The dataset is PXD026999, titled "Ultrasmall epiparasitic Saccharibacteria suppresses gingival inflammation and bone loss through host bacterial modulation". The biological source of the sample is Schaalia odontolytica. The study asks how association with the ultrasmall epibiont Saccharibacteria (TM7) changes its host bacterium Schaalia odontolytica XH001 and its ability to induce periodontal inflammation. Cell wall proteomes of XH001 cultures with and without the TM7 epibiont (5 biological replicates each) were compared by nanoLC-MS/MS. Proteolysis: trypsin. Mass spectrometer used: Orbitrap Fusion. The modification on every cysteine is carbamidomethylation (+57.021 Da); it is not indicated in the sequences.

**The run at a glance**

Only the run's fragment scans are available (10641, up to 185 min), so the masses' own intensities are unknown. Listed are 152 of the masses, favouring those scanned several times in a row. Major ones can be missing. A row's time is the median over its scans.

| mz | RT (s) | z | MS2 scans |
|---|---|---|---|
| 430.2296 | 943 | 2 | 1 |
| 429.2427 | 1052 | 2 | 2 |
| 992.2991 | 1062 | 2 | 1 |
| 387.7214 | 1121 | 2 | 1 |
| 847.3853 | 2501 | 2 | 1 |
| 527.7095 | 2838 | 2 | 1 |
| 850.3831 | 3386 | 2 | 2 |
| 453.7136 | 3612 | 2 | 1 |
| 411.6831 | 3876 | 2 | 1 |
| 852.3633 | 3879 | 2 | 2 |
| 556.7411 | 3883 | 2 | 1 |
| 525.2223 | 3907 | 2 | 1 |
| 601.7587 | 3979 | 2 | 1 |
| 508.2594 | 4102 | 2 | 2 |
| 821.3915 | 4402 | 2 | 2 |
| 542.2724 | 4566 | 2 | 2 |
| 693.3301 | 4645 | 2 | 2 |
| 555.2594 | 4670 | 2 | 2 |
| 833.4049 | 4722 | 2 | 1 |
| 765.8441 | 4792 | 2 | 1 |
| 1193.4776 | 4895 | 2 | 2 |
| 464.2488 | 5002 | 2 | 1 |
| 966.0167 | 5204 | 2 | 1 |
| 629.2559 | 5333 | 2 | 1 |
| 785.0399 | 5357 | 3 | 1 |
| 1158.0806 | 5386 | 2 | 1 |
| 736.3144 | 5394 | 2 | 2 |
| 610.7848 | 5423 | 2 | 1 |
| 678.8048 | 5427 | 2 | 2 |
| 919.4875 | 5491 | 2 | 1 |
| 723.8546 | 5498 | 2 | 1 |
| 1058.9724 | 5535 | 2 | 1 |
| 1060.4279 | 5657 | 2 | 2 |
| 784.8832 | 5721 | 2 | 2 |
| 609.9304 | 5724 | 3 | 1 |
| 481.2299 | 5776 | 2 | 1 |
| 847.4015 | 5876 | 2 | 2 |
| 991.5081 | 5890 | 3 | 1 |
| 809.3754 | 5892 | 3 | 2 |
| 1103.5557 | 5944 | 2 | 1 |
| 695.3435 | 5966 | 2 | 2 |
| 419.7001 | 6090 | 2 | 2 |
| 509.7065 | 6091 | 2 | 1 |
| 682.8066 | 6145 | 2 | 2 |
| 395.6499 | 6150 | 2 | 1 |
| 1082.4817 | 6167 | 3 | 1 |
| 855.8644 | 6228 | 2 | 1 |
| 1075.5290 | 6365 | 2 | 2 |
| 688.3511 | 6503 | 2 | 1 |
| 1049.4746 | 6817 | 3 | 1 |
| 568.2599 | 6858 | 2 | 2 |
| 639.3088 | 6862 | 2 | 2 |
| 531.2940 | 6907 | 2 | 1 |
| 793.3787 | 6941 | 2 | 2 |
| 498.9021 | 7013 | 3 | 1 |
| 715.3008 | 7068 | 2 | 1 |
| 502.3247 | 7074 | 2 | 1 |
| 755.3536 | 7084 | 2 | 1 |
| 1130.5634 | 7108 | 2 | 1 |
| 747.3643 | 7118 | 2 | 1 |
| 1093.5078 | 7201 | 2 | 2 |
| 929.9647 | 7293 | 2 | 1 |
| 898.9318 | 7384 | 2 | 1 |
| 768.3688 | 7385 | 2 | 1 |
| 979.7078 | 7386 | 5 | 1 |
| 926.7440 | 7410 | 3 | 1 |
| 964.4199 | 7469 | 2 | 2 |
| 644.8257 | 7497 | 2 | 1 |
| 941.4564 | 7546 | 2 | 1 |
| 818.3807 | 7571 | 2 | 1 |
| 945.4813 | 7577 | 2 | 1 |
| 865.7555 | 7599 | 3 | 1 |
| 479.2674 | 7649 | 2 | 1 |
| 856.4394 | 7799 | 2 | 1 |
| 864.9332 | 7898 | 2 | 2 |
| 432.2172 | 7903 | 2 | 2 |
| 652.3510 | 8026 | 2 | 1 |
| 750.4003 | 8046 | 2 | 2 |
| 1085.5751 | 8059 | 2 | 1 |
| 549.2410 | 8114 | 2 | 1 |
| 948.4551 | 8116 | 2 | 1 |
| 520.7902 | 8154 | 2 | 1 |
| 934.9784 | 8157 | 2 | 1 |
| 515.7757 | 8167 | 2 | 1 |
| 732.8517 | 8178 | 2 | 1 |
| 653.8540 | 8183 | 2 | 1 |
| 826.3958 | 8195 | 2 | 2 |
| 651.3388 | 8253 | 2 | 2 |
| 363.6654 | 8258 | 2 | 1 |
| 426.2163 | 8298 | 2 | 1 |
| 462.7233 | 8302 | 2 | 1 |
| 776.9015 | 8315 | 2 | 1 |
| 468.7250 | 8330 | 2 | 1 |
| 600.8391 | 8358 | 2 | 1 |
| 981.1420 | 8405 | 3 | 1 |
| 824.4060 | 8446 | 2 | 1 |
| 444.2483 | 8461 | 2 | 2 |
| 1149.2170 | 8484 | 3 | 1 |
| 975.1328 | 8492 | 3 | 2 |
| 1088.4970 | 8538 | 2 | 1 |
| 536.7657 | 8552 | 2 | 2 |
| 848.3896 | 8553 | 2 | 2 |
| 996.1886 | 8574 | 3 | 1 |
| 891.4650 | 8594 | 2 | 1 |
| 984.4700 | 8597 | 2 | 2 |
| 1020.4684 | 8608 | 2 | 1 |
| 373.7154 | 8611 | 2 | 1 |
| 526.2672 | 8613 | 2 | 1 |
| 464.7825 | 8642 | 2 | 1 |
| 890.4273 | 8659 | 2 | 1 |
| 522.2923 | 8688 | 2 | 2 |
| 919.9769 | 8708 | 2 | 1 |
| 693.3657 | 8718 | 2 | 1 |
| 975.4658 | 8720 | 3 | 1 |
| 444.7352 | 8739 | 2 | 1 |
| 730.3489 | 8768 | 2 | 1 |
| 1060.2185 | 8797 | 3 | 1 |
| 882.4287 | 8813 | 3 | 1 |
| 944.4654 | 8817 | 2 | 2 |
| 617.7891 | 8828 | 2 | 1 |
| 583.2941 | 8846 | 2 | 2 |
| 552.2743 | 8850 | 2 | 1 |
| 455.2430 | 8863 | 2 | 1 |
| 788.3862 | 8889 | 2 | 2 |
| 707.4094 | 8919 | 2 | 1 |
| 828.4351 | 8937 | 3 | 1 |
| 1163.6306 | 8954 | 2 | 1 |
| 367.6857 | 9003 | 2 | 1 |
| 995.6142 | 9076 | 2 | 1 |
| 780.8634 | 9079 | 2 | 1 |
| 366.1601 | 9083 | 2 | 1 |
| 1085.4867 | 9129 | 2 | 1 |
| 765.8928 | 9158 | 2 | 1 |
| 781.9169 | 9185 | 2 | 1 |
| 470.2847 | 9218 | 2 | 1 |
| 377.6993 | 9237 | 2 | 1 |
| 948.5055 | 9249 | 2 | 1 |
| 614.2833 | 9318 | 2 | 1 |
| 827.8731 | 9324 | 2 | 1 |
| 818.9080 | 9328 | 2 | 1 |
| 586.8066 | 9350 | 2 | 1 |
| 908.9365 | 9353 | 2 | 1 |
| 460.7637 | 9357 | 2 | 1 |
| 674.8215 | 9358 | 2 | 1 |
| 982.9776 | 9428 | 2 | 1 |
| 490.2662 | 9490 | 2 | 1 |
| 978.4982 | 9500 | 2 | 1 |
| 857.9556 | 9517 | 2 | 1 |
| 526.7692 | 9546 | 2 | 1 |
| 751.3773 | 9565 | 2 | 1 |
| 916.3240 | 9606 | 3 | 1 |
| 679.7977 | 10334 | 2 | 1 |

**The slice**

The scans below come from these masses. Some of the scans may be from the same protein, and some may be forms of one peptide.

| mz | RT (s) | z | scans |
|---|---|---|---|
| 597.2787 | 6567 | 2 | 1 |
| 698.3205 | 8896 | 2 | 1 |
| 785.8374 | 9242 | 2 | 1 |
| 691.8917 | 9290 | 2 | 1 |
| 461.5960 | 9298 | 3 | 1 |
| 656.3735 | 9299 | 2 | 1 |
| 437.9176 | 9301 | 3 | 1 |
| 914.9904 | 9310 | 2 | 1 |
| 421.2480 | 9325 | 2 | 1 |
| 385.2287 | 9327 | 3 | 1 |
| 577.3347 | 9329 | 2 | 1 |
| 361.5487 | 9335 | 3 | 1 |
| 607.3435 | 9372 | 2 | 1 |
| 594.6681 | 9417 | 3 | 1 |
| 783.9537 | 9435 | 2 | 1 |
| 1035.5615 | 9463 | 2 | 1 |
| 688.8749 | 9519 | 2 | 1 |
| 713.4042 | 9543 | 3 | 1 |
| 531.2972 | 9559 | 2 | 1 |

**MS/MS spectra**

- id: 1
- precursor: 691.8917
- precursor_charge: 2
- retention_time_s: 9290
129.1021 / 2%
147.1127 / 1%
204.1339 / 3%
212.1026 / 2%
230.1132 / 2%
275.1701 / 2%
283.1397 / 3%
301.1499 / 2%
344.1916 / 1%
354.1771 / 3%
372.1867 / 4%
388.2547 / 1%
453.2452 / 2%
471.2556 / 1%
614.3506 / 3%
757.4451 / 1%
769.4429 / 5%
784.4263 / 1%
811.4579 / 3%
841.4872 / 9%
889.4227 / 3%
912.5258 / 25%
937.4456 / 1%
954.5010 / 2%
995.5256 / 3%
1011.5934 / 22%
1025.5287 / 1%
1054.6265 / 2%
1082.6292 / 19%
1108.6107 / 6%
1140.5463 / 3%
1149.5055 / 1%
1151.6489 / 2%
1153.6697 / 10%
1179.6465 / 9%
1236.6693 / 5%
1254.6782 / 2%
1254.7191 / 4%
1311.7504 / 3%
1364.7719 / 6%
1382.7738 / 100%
Possible peptides:
1. AGTAAVAARPELAGK - 0.99
Protein: Cysteine synthase (cysK, A0A2I1I0L8)
Peaks accounted for:
1382.7738 p
912.5258 y9
1011.5934 y10
1082.6292 y11
1153.6697 y12
841.4872 y8
1179.6465 b13
1108.6107 b12
1236.6693 b14
1254.7191 y13
372.1867 b5
995.5256 b11
354.1771 b5-H2O
204.1339 y2
614.3506 y6
283.1397 b4-H2O
1151.6489 a13
453.2452 b6-H2O
230.1132 b3
301.1499 b4
129.1021 y1-H2O
212.1026 b3-H2O
275.1701 y3
147.1127 y1
471.2556 b6
388.2547 y4
344.1916 a5

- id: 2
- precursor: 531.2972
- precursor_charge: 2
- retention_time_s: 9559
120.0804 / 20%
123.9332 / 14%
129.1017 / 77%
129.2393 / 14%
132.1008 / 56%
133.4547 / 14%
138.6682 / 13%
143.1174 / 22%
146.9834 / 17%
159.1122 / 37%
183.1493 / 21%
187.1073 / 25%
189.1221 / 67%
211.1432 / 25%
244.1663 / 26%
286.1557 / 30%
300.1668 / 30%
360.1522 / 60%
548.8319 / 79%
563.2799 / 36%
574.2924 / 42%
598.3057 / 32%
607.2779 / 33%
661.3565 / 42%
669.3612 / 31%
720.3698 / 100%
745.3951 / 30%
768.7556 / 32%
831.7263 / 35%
Possible peptides:
1. SVITPDFLGL - 0.75
Protein: Small ribosomal subunit protein uS19 (rpsS, A0A6N2SAG4), if the peptide is right
Peaks accounted for:
189.1221 y2
132.1008 y1
661.3565 y6
159.1122 a2
187.1073 b2
120.0804 F immonium

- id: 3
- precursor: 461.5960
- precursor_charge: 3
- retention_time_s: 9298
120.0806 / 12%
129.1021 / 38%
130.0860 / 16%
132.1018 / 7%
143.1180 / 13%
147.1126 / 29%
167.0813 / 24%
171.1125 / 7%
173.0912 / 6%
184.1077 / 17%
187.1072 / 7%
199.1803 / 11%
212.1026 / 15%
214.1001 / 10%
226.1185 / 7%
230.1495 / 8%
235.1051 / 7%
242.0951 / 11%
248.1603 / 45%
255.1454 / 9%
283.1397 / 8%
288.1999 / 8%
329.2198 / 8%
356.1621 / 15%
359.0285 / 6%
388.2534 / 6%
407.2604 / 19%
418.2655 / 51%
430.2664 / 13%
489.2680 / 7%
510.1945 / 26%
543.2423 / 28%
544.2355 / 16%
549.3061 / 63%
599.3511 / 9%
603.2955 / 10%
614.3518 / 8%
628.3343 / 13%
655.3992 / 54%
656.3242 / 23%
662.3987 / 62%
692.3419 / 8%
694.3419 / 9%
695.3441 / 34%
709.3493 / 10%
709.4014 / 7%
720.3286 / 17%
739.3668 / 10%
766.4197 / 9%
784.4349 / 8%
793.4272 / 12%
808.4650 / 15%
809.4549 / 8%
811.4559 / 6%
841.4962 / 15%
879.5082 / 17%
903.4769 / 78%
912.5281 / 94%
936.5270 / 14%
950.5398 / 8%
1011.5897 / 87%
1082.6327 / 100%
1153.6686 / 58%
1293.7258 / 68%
Same neutral mass as scan 1, at another charge and at about the same time. Shared peaks include scan 1's y1, y4, y6, y8, y9, y10, y11 and y12.
Possible peptides:
1. AGTAAVAARPELAGK - 0.99
Protein: Cysteine synthase (cysK, A0A2I1I0L8)
Peaks accounted for:
1082.6327 y11
912.5281 y9
1011.5897 y10
1293.7258 y14-H2O
1153.6686 y12
129.1021 y1-H2O
147.1126 y1
130.0860 y1-NH3
841.4962 y8
212.1026 b3-H2O
614.3518 y6
283.1397 b4-H2O
489.2680 b11-H2O^2
187.1072 y2-NH3
388.2534 y4

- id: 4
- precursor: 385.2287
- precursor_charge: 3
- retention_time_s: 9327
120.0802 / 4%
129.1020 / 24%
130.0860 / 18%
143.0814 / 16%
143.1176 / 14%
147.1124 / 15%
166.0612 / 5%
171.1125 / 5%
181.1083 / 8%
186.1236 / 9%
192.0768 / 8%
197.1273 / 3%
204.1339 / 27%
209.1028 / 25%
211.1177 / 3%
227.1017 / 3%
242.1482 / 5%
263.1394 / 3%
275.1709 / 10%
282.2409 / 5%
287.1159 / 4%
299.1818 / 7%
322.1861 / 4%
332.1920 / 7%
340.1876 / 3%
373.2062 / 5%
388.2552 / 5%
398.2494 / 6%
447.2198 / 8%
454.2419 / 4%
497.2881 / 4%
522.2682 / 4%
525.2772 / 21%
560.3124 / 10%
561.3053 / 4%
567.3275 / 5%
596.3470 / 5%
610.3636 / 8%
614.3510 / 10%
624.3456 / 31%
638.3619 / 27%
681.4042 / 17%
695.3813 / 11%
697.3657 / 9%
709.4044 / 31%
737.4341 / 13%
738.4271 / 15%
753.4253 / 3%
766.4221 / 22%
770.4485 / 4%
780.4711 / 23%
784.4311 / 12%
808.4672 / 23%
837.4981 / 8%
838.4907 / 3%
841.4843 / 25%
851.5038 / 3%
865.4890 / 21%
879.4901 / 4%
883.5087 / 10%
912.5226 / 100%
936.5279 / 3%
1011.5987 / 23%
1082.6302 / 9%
Relative to scan 3, the neutral mass is about 229.10 Da lighter. Recurring here: scan 3's y1, y4, y6, y8, y9, y10 and y11.
Possible peptides:
1. AAVAARPELAGK - 0.99
Protein: Cysteine synthase (cysK, A0A2I1I0L8)
Peaks accounted for:
912.5226 y9
204.1339 y2
841.4843 y8
129.1020 y1-H2O
1011.5987 y10
766.4221 b8
130.0860 y1-NH3
143.0814 b2
738.4271 a8
147.1124 y1
275.1709 y3
614.3510 y6
186.1236 y2-H2O
1082.6302 y11
299.1818 int(AAR)
398.2494 int(VAAR)
596.3470 y6-H2O
242.1482 b3
388.2552 y4
454.2419 int(ARPE)
497.2881 y10-H2O^2
770.4485 y7
340.1876 int(PEL)
753.4253 y7-NH3

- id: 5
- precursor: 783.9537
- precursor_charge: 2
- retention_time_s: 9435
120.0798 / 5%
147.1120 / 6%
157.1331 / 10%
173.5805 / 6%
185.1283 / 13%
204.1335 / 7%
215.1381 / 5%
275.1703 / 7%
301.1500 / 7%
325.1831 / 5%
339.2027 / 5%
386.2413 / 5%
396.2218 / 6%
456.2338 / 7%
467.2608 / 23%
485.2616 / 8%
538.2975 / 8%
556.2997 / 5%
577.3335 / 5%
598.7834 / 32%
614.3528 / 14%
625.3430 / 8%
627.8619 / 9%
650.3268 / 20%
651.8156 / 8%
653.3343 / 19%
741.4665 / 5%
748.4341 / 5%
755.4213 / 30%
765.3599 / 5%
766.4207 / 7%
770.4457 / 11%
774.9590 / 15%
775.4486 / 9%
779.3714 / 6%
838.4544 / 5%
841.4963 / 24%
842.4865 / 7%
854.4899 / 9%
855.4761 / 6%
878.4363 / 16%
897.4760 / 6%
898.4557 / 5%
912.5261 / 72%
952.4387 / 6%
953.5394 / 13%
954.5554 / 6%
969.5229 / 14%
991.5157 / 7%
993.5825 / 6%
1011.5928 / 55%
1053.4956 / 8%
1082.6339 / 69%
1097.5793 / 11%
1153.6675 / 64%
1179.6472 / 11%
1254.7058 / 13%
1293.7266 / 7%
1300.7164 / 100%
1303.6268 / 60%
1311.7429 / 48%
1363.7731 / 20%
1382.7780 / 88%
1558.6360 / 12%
Relative to scan 1, this peptide measures about 184.12 Da heavier. Shared peaks include that scan's y3, y6, y8, y9, y10, y11, y12 and y13. Moved by the same mass: that scan's b5 to 556.2997 (b7 here), b11 to 1179.6472 (b13 here), b13 to 1363.7731 (b15 here).
Possible peptides:
1. ALAGTAAVAARPELAGK - 0.99
Protein: Cysteine synthase (cysK, A0A2I1I0L8)
Peaks accounted for:
1382.7780 y15
912.5261 y9
1082.6339 y11
1153.6675 y12
1011.5928 y10
1311.7429 y14
841.4963 y8
467.2608 b6-H2O
1363.7731 b15
774.9590 p-H2O^2
614.3528 y6
1254.7058 y13
953.5394 b11
185.1283 b2
1179.6472 b13
770.4457 y7
157.1331 a2
775.4486 p-NH3^2
627.8619 y13^2
538.2975 b7-H2O
1293.7266 y14-H2O
204.1335 y2
301.1500 int(AGTA)
275.1703 y3
993.5825 y10-H2O
396.2218 b5-H2O
147.1120 y1
748.4341 y16^2
556.2997 b7
577.3335 y12^2

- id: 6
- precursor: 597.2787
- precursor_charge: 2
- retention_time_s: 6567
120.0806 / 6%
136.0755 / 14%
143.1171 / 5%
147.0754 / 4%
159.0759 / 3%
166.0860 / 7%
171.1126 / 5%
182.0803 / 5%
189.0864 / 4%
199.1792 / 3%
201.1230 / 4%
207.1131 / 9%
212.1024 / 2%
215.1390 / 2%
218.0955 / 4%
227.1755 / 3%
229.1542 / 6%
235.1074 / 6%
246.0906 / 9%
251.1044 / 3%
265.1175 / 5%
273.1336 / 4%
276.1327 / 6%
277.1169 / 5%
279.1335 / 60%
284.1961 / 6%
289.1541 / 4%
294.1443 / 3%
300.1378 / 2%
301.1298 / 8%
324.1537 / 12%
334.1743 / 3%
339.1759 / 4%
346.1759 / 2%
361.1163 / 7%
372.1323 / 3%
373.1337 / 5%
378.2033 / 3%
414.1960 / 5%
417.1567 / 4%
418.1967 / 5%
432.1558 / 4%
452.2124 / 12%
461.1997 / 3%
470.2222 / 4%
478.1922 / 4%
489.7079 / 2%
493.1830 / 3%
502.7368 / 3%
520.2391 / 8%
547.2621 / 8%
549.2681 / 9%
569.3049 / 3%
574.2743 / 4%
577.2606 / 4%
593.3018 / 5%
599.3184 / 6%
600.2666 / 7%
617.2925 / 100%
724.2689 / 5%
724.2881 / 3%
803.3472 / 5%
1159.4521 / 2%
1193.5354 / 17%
Possible peptides:
1. AYEGGVPPEQF - 0.99
Protein: Cell division protein DivIVA (APY09_07190, A0A0V8RT38)
Peaks accounted for:
617.2925 y5
136.0755 Y immonium
452.2124 int(PPEQ)
324.1537 int(PPE)
207.1131 a2
549.2681 a6
520.2391 y4
166.0860 y1
600.2666 y5-NH3
235.1074 b2
120.0806 F immonium
276.1327 y2-H2O
277.1169 y2-NH3
577.2606 b6
478.1922 b5
294.1443 y2

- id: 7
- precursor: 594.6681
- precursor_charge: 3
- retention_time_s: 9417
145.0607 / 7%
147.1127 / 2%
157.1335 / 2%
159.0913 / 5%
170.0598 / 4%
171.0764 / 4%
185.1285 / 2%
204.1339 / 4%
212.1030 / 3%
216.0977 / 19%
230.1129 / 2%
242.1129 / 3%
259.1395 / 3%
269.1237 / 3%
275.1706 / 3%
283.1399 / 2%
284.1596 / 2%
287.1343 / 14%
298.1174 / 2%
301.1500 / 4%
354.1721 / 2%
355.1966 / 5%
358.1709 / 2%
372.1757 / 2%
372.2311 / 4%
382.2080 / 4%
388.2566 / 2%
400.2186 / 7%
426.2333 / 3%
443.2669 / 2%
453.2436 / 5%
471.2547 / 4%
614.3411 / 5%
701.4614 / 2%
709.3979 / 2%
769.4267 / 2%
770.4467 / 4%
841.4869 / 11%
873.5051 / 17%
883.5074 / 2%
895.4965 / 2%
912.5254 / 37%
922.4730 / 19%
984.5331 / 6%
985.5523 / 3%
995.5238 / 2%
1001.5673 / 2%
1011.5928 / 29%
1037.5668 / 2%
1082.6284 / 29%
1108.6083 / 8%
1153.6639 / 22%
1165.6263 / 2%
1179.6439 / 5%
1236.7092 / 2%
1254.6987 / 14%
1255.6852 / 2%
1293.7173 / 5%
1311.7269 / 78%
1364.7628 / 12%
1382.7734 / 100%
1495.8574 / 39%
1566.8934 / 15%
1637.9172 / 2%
Relative to scan 5, this peptide measures about 215.09 Da heavier. Recurring here: that scan's y7, y8, y9, y10, y11, y12, y14 and y15. Shifted by that mass: that scan's b2 to 400.2186 (b5 here).
Possible peptides:
1. SGAALAGTAAVAARPELAGK - 0.99
Protein: Cysteine synthase (cysK, A0A2I1I0L8)
Peaks accounted for:
1382.7734 y15
1311.7269 y14
1495.8574 y16
912.5254 y9
1011.5928 y10
1082.6284 y11
1153.6639 y12
216.0977 b3
1566.8934 y17
287.1343 b4
1364.7628 y15-H2O
841.4869 y8
400.2186 b5
145.0607 b2
453.2436 b6-H2O
1293.7173 y14-H2O
204.1339 y2
770.4467 y7
382.2080 b5-H2O
471.2547 b6
301.1500 int(AGTA)
259.1395 a4
269.1237 b4-H2O
275.1706 y3
212.1030 int(AGT-H2O)
1637.9172 y18
185.1285 int(AL)
388.2566 y4
147.1127 y1
157.1335 int(AL-CO)
895.4965 y9-NH3
230.1129 int(AGT)
1236.7092 y13-H2O

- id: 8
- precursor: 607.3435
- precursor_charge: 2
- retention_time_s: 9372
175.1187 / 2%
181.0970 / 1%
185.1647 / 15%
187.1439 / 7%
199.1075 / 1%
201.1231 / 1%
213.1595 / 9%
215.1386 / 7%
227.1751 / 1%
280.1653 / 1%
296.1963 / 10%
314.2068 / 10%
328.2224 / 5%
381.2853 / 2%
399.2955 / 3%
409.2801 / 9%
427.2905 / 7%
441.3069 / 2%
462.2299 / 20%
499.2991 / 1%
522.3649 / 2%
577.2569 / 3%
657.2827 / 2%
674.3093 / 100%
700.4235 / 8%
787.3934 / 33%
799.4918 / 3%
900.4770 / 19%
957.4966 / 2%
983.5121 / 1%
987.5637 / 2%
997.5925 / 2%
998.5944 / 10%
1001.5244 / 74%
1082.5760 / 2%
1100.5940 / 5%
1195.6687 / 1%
Possible peptides:
1. IVTLLPDTGER - 0.99
Protein: Cysteine synthase (cysK, A0A2I1I0L8)
Peaks accounted for:
674.3093 y6
1001.5244 y9
787.3934 y7
462.2299 y4
900.4770 y8
185.1647 a2
296.1963 b3-H2O
314.2068 b3
213.1595 b2
409.2801 b4-H2O
215.1386 int(TL)
187.1439 int(TL-CO)
427.2905 b4
328.2224 int(TLL)
1100.5940 y10
399.2955 a4
577.2569 y5
657.2827 y6-NH3
1082.5760 y10-H2O
522.3649 b5-H2O
175.1187 y1
983.5121 y9-H2O
227.1751 int(LL)
201.1231 int(VT)

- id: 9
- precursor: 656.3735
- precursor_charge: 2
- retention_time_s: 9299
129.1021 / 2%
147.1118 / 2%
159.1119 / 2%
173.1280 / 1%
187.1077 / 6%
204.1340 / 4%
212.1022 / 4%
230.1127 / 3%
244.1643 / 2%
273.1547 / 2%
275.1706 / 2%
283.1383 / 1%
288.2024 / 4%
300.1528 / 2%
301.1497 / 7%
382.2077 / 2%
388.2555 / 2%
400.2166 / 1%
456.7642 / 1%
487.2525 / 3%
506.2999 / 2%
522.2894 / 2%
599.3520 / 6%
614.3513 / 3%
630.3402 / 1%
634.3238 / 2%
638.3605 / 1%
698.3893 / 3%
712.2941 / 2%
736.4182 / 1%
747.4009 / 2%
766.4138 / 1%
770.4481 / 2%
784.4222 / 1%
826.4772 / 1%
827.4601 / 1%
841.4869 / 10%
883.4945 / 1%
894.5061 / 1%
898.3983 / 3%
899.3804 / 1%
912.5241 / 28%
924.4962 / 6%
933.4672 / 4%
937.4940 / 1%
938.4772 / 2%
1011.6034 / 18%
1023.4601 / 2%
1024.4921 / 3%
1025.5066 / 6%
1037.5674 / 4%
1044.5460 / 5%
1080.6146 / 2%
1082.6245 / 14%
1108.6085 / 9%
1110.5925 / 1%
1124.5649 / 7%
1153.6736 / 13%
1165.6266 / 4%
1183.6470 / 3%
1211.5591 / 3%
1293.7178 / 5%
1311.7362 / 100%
Against scan 3, this peptide measures about 71.03 Da lighter. Shared peaks include that scan's y1, y4, y6, y8, y9, y10, y11 and y12.
Possible peptides:
1. GTAAVAARPELAGK - 0.99
Protein: Cysteine synthase (cysK, A0A2I1I0L8)
Peaks accounted for:
1311.7362 p
912.5241 y9
1011.6034 y10
1082.6245 y11
1153.6736 y12
841.4869 y8
1108.6085 b12
301.1497 b4
187.1077 y2-NH3
924.4962 b10
1037.5674 b11
212.1022 b3-H2O
1165.6266 b13
204.1340 y2
698.3893 b8
614.3513 y6
230.1127 b3
129.1021 y1-H2O
275.1706 y3
506.2999 y10^2
1080.6146 a12
770.4481 y7
147.1118 y1
273.1547 a4
388.2555 y4
382.2077 b5-H2O
400.2166 b5
894.5061 y9-H2O
456.7642 y9^2
283.1383 b4-H2O

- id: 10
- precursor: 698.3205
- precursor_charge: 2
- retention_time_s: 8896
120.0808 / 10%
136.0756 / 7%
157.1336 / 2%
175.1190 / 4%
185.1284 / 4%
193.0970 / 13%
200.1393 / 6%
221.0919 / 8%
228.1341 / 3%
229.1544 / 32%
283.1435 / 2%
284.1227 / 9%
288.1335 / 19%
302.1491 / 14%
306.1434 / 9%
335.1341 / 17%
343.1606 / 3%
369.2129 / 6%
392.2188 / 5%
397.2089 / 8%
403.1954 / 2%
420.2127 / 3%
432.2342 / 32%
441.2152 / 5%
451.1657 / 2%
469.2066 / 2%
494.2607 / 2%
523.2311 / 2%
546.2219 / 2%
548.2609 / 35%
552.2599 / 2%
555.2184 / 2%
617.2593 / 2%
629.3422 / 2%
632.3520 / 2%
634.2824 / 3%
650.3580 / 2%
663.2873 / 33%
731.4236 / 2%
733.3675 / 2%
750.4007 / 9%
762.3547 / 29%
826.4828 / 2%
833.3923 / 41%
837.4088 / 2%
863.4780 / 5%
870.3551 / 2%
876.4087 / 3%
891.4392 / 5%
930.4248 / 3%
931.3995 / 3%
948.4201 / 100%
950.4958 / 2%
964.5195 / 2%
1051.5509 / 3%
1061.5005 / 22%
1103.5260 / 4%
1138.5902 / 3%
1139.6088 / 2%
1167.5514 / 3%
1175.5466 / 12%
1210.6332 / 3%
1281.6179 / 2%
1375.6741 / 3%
Possible peptides:
1. GYNIDAVDGAMNR - 0.99
Protein: Cell division protein DivIVA (APY09_07190, A0A0V8RT38)
Peaks accounted for:
948.4201 y9
833.3923 y8
548.2609 y5
663.2873 y6
762.3547 y7
1061.5005 y10
335.1341 b3
193.0970 a2
1175.5466 y11
221.0919 b2
136.0756 Y immonium
200.1393 int(NI-CO)
175.1190 y1
228.1341 int(NI)
931.3995 y9-NH3
343.1606 int(NID)
634.2824 b6
617.2593 b6-NH3
546.2219 b5-NH3

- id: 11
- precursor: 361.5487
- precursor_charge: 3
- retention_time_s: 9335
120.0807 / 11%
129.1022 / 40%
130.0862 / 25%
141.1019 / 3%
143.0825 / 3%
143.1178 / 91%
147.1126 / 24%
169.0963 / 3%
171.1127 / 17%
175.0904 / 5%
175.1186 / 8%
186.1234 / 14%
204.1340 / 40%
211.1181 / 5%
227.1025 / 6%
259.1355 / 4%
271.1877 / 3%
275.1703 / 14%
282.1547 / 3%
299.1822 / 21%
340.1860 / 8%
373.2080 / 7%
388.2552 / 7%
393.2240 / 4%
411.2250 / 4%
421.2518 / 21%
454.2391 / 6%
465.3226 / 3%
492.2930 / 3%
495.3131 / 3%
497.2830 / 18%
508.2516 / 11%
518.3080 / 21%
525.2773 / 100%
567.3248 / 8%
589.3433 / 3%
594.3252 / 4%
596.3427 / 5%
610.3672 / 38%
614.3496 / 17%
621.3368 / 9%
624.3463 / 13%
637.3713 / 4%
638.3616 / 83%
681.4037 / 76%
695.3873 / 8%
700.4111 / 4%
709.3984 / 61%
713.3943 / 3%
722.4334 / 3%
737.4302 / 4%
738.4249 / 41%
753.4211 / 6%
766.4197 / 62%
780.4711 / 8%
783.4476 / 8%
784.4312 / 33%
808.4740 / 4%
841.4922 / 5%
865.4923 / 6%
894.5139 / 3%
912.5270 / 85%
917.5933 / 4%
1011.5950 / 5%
Relative to scan 4, this peptide measures about 71.04 Da lighter. The peaks in common include that scan's y1, y2, y3, y4, y6, y8, y9 and y10. Moved by the same mass: that scan's b3 to 171.1127 (b2 here), b8 to 695.3873 (b7 here).
Possible peptides:
1. AVAARPELAGK - 0.99
Protein: Cysteine synthase (cysK, A0A2I1I0L8)
Peaks accounted for:
143.1178 a2
912.5270 y9
204.1340 y2
129.1022 y1-H2O
130.0862 y1-NH3
147.1126 y1
421.2518 y8^2
299.1822 int(AAR)
171.1127 b2
614.3496 y6
275.1703 y3
186.1234 y2-H2O
780.4711 a8
695.3873 b7
340.1860 int(PEL)
388.2552 y4
753.4211 y7-NH3
454.2391 int(ARPE)
1011.5950 y10
596.3427 y6-H2O
841.4922 y8
808.4740 b8
411.2250 int(PELA)
894.5139 y9-H2O

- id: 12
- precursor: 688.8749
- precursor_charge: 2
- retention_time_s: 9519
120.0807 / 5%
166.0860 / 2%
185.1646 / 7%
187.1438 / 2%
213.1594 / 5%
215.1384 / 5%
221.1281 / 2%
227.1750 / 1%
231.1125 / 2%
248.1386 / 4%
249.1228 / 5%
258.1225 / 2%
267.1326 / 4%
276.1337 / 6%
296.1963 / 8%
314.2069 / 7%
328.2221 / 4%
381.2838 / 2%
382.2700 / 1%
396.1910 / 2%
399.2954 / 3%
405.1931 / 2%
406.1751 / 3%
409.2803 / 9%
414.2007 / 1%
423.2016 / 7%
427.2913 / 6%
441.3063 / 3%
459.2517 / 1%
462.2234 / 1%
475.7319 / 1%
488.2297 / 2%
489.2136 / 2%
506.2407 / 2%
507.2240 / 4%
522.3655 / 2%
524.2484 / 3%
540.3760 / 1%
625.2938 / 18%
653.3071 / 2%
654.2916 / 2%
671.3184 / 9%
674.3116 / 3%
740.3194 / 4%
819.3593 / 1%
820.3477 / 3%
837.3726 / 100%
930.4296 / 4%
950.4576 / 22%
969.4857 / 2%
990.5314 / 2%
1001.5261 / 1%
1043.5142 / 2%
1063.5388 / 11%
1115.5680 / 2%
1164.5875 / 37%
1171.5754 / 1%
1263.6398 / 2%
Compared with scan 8, this peptide measures about 163.06 Da heavier. Shared peaks include that scan's b2, b3 and b4. Shifted by that mass: that scan's y4 to 625.2938 (y5 here), y5 to 740.3194 (y6 here), y6 to 837.3726 (y7 here), y7 to 950.4576 (y8 here), y8 to 1063.5388 (y9 here).
Possible peptides:
1. IVTLLPDTGERY - 0.99
Protein: Cysteine synthase (cysK, A0A2I1I0L8)
Peaks accounted for:
837.3726 y7
1164.5875 y10
950.4576 y8
625.2938 y5
1063.5388 y9
409.2803 b4-H2O
296.1963 b3-H2O
314.2069 b3
185.1646 a2
427.2913 b4
213.1594 b2
215.1384 int(TL)
328.2221 int(TLL)
507.2240 y4-NH3
740.3194 y6
820.3477 y7-NH3
524.2484 y4
399.2954 a4
187.1438 int(TL-CO)
522.3655 b5-H2O
819.3593 y7-H2O
540.3760 b5
227.1750 int(LL)
475.7319 y8^2

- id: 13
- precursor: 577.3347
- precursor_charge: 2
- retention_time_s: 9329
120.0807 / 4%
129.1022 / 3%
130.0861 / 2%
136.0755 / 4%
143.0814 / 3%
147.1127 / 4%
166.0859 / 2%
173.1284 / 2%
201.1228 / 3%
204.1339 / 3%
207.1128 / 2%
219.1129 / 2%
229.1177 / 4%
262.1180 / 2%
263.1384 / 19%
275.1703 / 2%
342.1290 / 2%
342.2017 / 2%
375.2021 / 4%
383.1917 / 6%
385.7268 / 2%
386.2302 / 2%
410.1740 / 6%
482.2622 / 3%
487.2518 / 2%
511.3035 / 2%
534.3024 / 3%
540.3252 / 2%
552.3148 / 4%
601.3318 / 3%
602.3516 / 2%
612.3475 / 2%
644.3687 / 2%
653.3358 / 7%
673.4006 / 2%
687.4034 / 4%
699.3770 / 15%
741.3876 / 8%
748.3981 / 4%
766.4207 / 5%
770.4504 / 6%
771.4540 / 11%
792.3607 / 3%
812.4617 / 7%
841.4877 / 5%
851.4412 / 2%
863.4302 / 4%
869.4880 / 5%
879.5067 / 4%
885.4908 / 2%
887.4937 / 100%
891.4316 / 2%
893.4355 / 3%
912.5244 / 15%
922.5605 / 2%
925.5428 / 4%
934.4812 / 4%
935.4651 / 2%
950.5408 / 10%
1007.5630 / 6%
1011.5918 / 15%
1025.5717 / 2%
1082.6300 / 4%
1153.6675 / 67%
Same neutral mass as scan 4, at another charge and at about the same time. Recurring here: scan 4's y1, y2, y3, y7, y8, y9, y10 and y11.
Possible peptides:
1. AAVAARPELAGK - 0.90
Protein: Cysteine synthase (cysK, A0A2I1I0L8)
Peaks accounted for:
1153.6675 p
1011.5918 y10
912.5244 y9
950.5408 b10
1007.5630 b11
770.4504 y7
841.4877 y8
766.4207 b8
147.1127 y1
375.2021 b8-NH3^2
1082.6300 y11
879.5067 b9
204.1339 y2
143.0814 b2
129.1022 y1-H2O
275.1703 y3
540.3252 b6
385.7268 y7^2
130.0861 y1-NH3

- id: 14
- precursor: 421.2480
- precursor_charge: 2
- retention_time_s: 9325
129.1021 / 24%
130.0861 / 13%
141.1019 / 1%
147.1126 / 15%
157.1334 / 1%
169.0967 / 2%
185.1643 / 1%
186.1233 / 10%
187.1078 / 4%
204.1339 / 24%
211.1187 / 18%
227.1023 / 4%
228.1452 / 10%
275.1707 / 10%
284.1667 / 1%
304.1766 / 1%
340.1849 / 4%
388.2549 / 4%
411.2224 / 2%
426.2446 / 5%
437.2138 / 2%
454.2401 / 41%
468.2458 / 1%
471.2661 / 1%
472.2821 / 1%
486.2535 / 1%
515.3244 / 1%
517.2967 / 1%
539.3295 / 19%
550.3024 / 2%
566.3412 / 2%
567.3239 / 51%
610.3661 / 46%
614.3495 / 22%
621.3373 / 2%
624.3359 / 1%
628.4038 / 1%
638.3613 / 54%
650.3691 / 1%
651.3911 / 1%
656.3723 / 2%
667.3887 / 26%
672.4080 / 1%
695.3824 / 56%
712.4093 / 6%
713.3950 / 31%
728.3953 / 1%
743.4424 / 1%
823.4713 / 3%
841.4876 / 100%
Compared with scan 11, the neutral mass is about 241.14 Da lighter. Shared peaks include that scan's y1, y2, y3, y4 and y6. Shifted by that mass: scan 11's b7 to 454.2401 (b4 here), b8 to 567.3239 (b5 here).
Possible peptides:
1. ARPELAGK - 0.99
Protein: Cysteine synthase (cysK, A0A2I1I0L8)
Peaks accounted for:
841.4876 p
695.3824 b7
638.3613 b6
567.3239 b5
610.3661 a6
454.2401 b4
667.3887 a7
204.1339 y2
129.1021 y1-H2O
614.3495 y6
539.3295 a5
211.1187 b2-NH3
147.1126 y1
130.0861 y1-NH3
228.1452 b2
186.1233 y2-H2O
275.1707 y3
426.2446 a4
388.2549 y4
340.1849 int(PEL)
227.1023 int(PE)
187.1078 y2-NH3
411.2224 int(PELA)
437.2138 b4-NH3
550.3024 b5-NH3
621.3373 b6-NH3
284.1667 b5^2
468.2458 int(PELAG)
517.2967 y5

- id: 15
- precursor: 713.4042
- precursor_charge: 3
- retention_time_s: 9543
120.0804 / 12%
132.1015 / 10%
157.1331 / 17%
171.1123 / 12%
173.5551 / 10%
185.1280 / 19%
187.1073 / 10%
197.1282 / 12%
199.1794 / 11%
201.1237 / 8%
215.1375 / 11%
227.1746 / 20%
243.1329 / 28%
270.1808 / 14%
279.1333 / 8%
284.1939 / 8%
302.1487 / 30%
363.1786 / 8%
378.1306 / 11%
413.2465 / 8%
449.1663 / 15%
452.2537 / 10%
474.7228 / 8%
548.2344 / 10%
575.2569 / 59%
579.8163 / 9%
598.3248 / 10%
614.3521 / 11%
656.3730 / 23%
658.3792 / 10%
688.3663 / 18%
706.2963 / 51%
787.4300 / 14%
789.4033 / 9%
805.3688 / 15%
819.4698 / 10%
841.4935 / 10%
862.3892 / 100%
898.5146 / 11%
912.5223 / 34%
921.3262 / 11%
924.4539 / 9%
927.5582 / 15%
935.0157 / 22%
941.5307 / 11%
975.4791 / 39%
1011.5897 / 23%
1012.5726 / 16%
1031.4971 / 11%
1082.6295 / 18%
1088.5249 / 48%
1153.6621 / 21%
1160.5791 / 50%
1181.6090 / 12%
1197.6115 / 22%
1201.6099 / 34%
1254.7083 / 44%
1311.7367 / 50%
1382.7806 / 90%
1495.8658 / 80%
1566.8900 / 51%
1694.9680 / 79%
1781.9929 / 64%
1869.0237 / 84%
Compared with scan 7, this peptide measures about 356.21 Da heavier. The peaks in common include scan 7's y9, y10, y11, y12, y14, y15, y16 and y17.
Possible peptides:
1. VGISSGAALAGTAAVAARPELAGK - 0.99
Protein: Cysteine synthase (cysK, A0A2I1I0L8)
Peaks accounted for:
1382.7806 y15
1869.0237 y21
1495.8658 y16
1694.9680 y19
1781.9929 y20
1566.8900 y17
1311.7367 y14
1254.7083 y13
912.5223 y9
243.1329 int(EL)
1011.5897 y10
656.3730 y14^2
935.0157 y21^2
1153.6621 y12
185.1280 int(AL)
1082.6295 y11
157.1331 int(AL-CO)
270.1808 b3
171.1123 int(GI)
215.1375 int(EL-CO)
614.3521 y6
841.4935 y8
819.4698 y18^2
187.1073 y2-NH3
201.1237 int(IS)

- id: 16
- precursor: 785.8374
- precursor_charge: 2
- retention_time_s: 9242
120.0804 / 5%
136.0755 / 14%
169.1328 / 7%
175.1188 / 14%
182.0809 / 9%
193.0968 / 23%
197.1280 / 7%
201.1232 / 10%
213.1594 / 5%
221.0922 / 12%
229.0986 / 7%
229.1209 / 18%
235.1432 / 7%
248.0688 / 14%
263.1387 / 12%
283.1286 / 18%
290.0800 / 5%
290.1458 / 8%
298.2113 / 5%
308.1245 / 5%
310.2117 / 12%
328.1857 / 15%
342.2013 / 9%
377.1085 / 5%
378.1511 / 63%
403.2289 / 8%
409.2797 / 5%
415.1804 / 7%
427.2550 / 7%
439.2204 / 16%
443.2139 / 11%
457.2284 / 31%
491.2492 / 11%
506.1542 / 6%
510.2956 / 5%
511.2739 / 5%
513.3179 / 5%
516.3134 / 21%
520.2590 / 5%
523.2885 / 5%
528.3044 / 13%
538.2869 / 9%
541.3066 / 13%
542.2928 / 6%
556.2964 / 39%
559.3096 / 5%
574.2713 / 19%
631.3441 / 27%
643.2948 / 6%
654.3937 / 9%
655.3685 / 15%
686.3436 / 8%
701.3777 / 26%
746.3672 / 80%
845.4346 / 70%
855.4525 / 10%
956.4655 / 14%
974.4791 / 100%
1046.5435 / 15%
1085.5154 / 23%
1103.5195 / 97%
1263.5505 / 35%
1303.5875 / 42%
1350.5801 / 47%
Possible peptides:
1. GYSCEEVDDLLDR - 0.99
Protein: Cell division protein DivIVA (APY09_07190, A0A0V8RT38)
Peaks accounted for:
974.4791 y8
1103.5195 y9
746.3672 y6
845.4346 y7
1350.5801 y11
1263.5505 y10
457.2284 int(DDLL)
631.3441 y5
1085.5154 y9-H2O
193.0968 a2
516.3134 y4
175.1188 y1
248.0688 int(SC)
136.0755 Y immonium
956.4655 y8-H2O
221.0922 b2
443.2139 int(VDDL)
342.2013 int(DLL)
290.1458 y2
403.2289 y3
506.1542 int(SCEE)
308.1245 b3
290.0800 int(CE)

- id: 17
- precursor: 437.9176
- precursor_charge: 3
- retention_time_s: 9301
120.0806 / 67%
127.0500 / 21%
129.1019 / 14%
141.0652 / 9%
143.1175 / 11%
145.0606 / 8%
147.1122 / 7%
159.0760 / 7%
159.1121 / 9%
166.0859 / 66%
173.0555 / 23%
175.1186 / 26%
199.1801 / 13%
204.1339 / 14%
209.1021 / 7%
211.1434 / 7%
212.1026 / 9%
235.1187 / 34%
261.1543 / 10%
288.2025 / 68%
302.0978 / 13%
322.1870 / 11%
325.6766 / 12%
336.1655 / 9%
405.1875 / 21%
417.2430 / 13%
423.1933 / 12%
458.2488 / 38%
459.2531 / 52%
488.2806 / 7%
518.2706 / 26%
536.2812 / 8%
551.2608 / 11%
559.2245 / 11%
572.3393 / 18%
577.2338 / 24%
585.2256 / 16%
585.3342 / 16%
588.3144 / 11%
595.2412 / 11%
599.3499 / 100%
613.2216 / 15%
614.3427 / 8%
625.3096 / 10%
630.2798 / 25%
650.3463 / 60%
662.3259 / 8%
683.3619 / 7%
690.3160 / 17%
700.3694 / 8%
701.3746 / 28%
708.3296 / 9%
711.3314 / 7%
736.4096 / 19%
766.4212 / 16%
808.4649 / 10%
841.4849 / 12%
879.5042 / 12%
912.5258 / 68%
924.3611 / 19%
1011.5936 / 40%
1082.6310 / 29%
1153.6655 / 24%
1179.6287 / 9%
Same neutral mass as scan 9, in a different charge state and at about the same time. Shared peaks include scan 9's y1, y2, y6, y8, y9, y10, y11 and y12.
Possible peptides:
1. GTAAVAARPELAGK - 0.99
Protein: Cysteine synthase (cysK, A0A2I1I0L8)
Peaks accounted for:
912.5258 y9
1011.5936 y10
1082.6310 y11
1153.6655 y12
204.1339 y2
129.1019 y1-H2O
841.4849 y8
141.0652 b2-H2O
212.1026 b3-H2O
614.3427 y6
159.0760 b2
147.1122 y1

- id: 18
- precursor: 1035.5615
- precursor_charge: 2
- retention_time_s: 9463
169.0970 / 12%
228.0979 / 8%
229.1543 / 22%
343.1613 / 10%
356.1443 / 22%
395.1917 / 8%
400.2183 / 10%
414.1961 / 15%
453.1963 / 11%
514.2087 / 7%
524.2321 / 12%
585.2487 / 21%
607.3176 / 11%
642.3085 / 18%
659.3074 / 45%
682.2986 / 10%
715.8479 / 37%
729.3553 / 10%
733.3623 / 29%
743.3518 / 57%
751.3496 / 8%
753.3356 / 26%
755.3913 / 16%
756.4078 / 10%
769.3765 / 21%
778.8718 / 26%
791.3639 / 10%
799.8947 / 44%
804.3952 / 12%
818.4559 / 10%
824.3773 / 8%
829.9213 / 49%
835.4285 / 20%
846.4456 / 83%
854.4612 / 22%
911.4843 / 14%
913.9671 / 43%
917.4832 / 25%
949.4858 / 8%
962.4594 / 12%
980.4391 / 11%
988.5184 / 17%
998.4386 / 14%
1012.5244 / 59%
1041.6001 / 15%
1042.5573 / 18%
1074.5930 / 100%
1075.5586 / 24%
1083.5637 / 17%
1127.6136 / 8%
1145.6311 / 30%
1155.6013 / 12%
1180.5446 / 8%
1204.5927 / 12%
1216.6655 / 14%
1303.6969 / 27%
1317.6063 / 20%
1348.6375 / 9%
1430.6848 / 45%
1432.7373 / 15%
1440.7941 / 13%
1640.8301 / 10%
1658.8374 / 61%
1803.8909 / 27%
Possible peptides:
1. AAAEEGLLVGISSGAALAGTAAVA - 0.55
Protein: Cysteine synthase (cysK, A0A2I1I0L8), if the peptide is right
Peaks accounted for:
854.4612 b9
642.3085 b7
755.3913 b8
911.4843 b10
343.1613 b4

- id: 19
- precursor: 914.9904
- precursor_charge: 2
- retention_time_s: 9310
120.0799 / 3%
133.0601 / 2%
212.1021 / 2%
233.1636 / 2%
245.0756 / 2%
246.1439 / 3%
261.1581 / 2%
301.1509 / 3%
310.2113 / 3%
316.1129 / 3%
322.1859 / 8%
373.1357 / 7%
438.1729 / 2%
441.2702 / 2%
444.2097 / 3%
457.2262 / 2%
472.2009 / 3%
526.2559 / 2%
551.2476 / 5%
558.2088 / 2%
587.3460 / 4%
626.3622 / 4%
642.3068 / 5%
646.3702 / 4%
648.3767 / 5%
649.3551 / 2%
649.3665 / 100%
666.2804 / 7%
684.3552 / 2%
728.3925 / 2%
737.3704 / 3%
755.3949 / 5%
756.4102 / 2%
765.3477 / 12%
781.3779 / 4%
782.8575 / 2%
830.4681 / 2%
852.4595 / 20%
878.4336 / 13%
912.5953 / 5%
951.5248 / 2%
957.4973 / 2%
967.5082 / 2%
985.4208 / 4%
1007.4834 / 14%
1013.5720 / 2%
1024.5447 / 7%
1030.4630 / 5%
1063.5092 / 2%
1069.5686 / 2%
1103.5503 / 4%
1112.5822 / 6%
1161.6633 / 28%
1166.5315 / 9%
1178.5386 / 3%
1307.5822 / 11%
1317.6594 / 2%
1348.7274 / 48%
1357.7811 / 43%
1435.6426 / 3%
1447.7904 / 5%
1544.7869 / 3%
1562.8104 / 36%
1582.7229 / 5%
Possible peptides:
1. DEAGVPVPLVPEPGVPTR - 0.85
Peaks accounted for:
1357.7811 y13
1161.6633 y11
852.4595 y8
373.1357 b4
755.3949 y7
551.2476 b6-H2O
626.3622 y6
444.2097 a5
310.2113 int(VPL)
472.2009 b5
316.1129 b3
245.0756 b2
951.5248 y9

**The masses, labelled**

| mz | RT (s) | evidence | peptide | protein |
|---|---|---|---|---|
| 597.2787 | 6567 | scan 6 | AYEGGVPPEQF | Cell division protein DivIVA (A0A0V8RT38) |
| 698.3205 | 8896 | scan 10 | GYNIDAVDGAMNR | Cell division protein DivIVA (A0A0V8RT38) |
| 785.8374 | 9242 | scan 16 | GYSCEEVDDLLDR | Cell division protein DivIVA (A0A0V8RT38) |
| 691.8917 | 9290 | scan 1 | AGTAAVAARPELAGK | cysK |
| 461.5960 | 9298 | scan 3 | AGTAAVAARPELAGK | cysK |
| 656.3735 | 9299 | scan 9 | GTAAVAARPELAGK | cysK |
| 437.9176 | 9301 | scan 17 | GTAAVAARPELAGK | cysK |
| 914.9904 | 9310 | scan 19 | DEAGVPVPLVPEPGVPTR | - |
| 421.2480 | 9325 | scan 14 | ARPELAGK | cysK |
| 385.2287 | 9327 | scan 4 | AAVAARPELAGK | cysK |
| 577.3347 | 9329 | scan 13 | AAVAARPELAGK | cysK |
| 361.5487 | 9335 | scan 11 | AVAARPELAGK | cysK |
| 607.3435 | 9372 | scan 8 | IVTLLPDTGER | cysK |
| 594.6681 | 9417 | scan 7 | SGAALAGTAAVAARPELAGK | cysK |
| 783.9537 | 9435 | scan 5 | ALAGTAAVAARPELAGK | cysK |
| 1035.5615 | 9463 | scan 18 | AAAEEGLLVGISSGAALAGTAAVA (uncertain) | cysK, if the peptide is right |
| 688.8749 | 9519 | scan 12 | IVTLLPDTGERY | cysK |
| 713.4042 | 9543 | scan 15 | VGISSGAALAGTAAVAARPELAGK | cysK |
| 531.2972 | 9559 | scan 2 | SVITPDFLGL (uncertain) | rpsS, if the peptide is right |

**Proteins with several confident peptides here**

- Scans 1, 3, 4, 5, 7, 8, 9, 11, 12, 13, 14, 15 and 17: 10 peptides of Cysteine synthase (cysK, A0A2I1I0L8). These scans cover residues 263-286 and 288-299 of its 310 residues. Scan 18 may belong here too.
- Scans 6, 10 and 16: 3 peptides of Cell division protein DivIVA (APY09_07190, A0A0V8RT38). These scans cover residues 29-39, 55-67 and 120-132 of its 182 residues.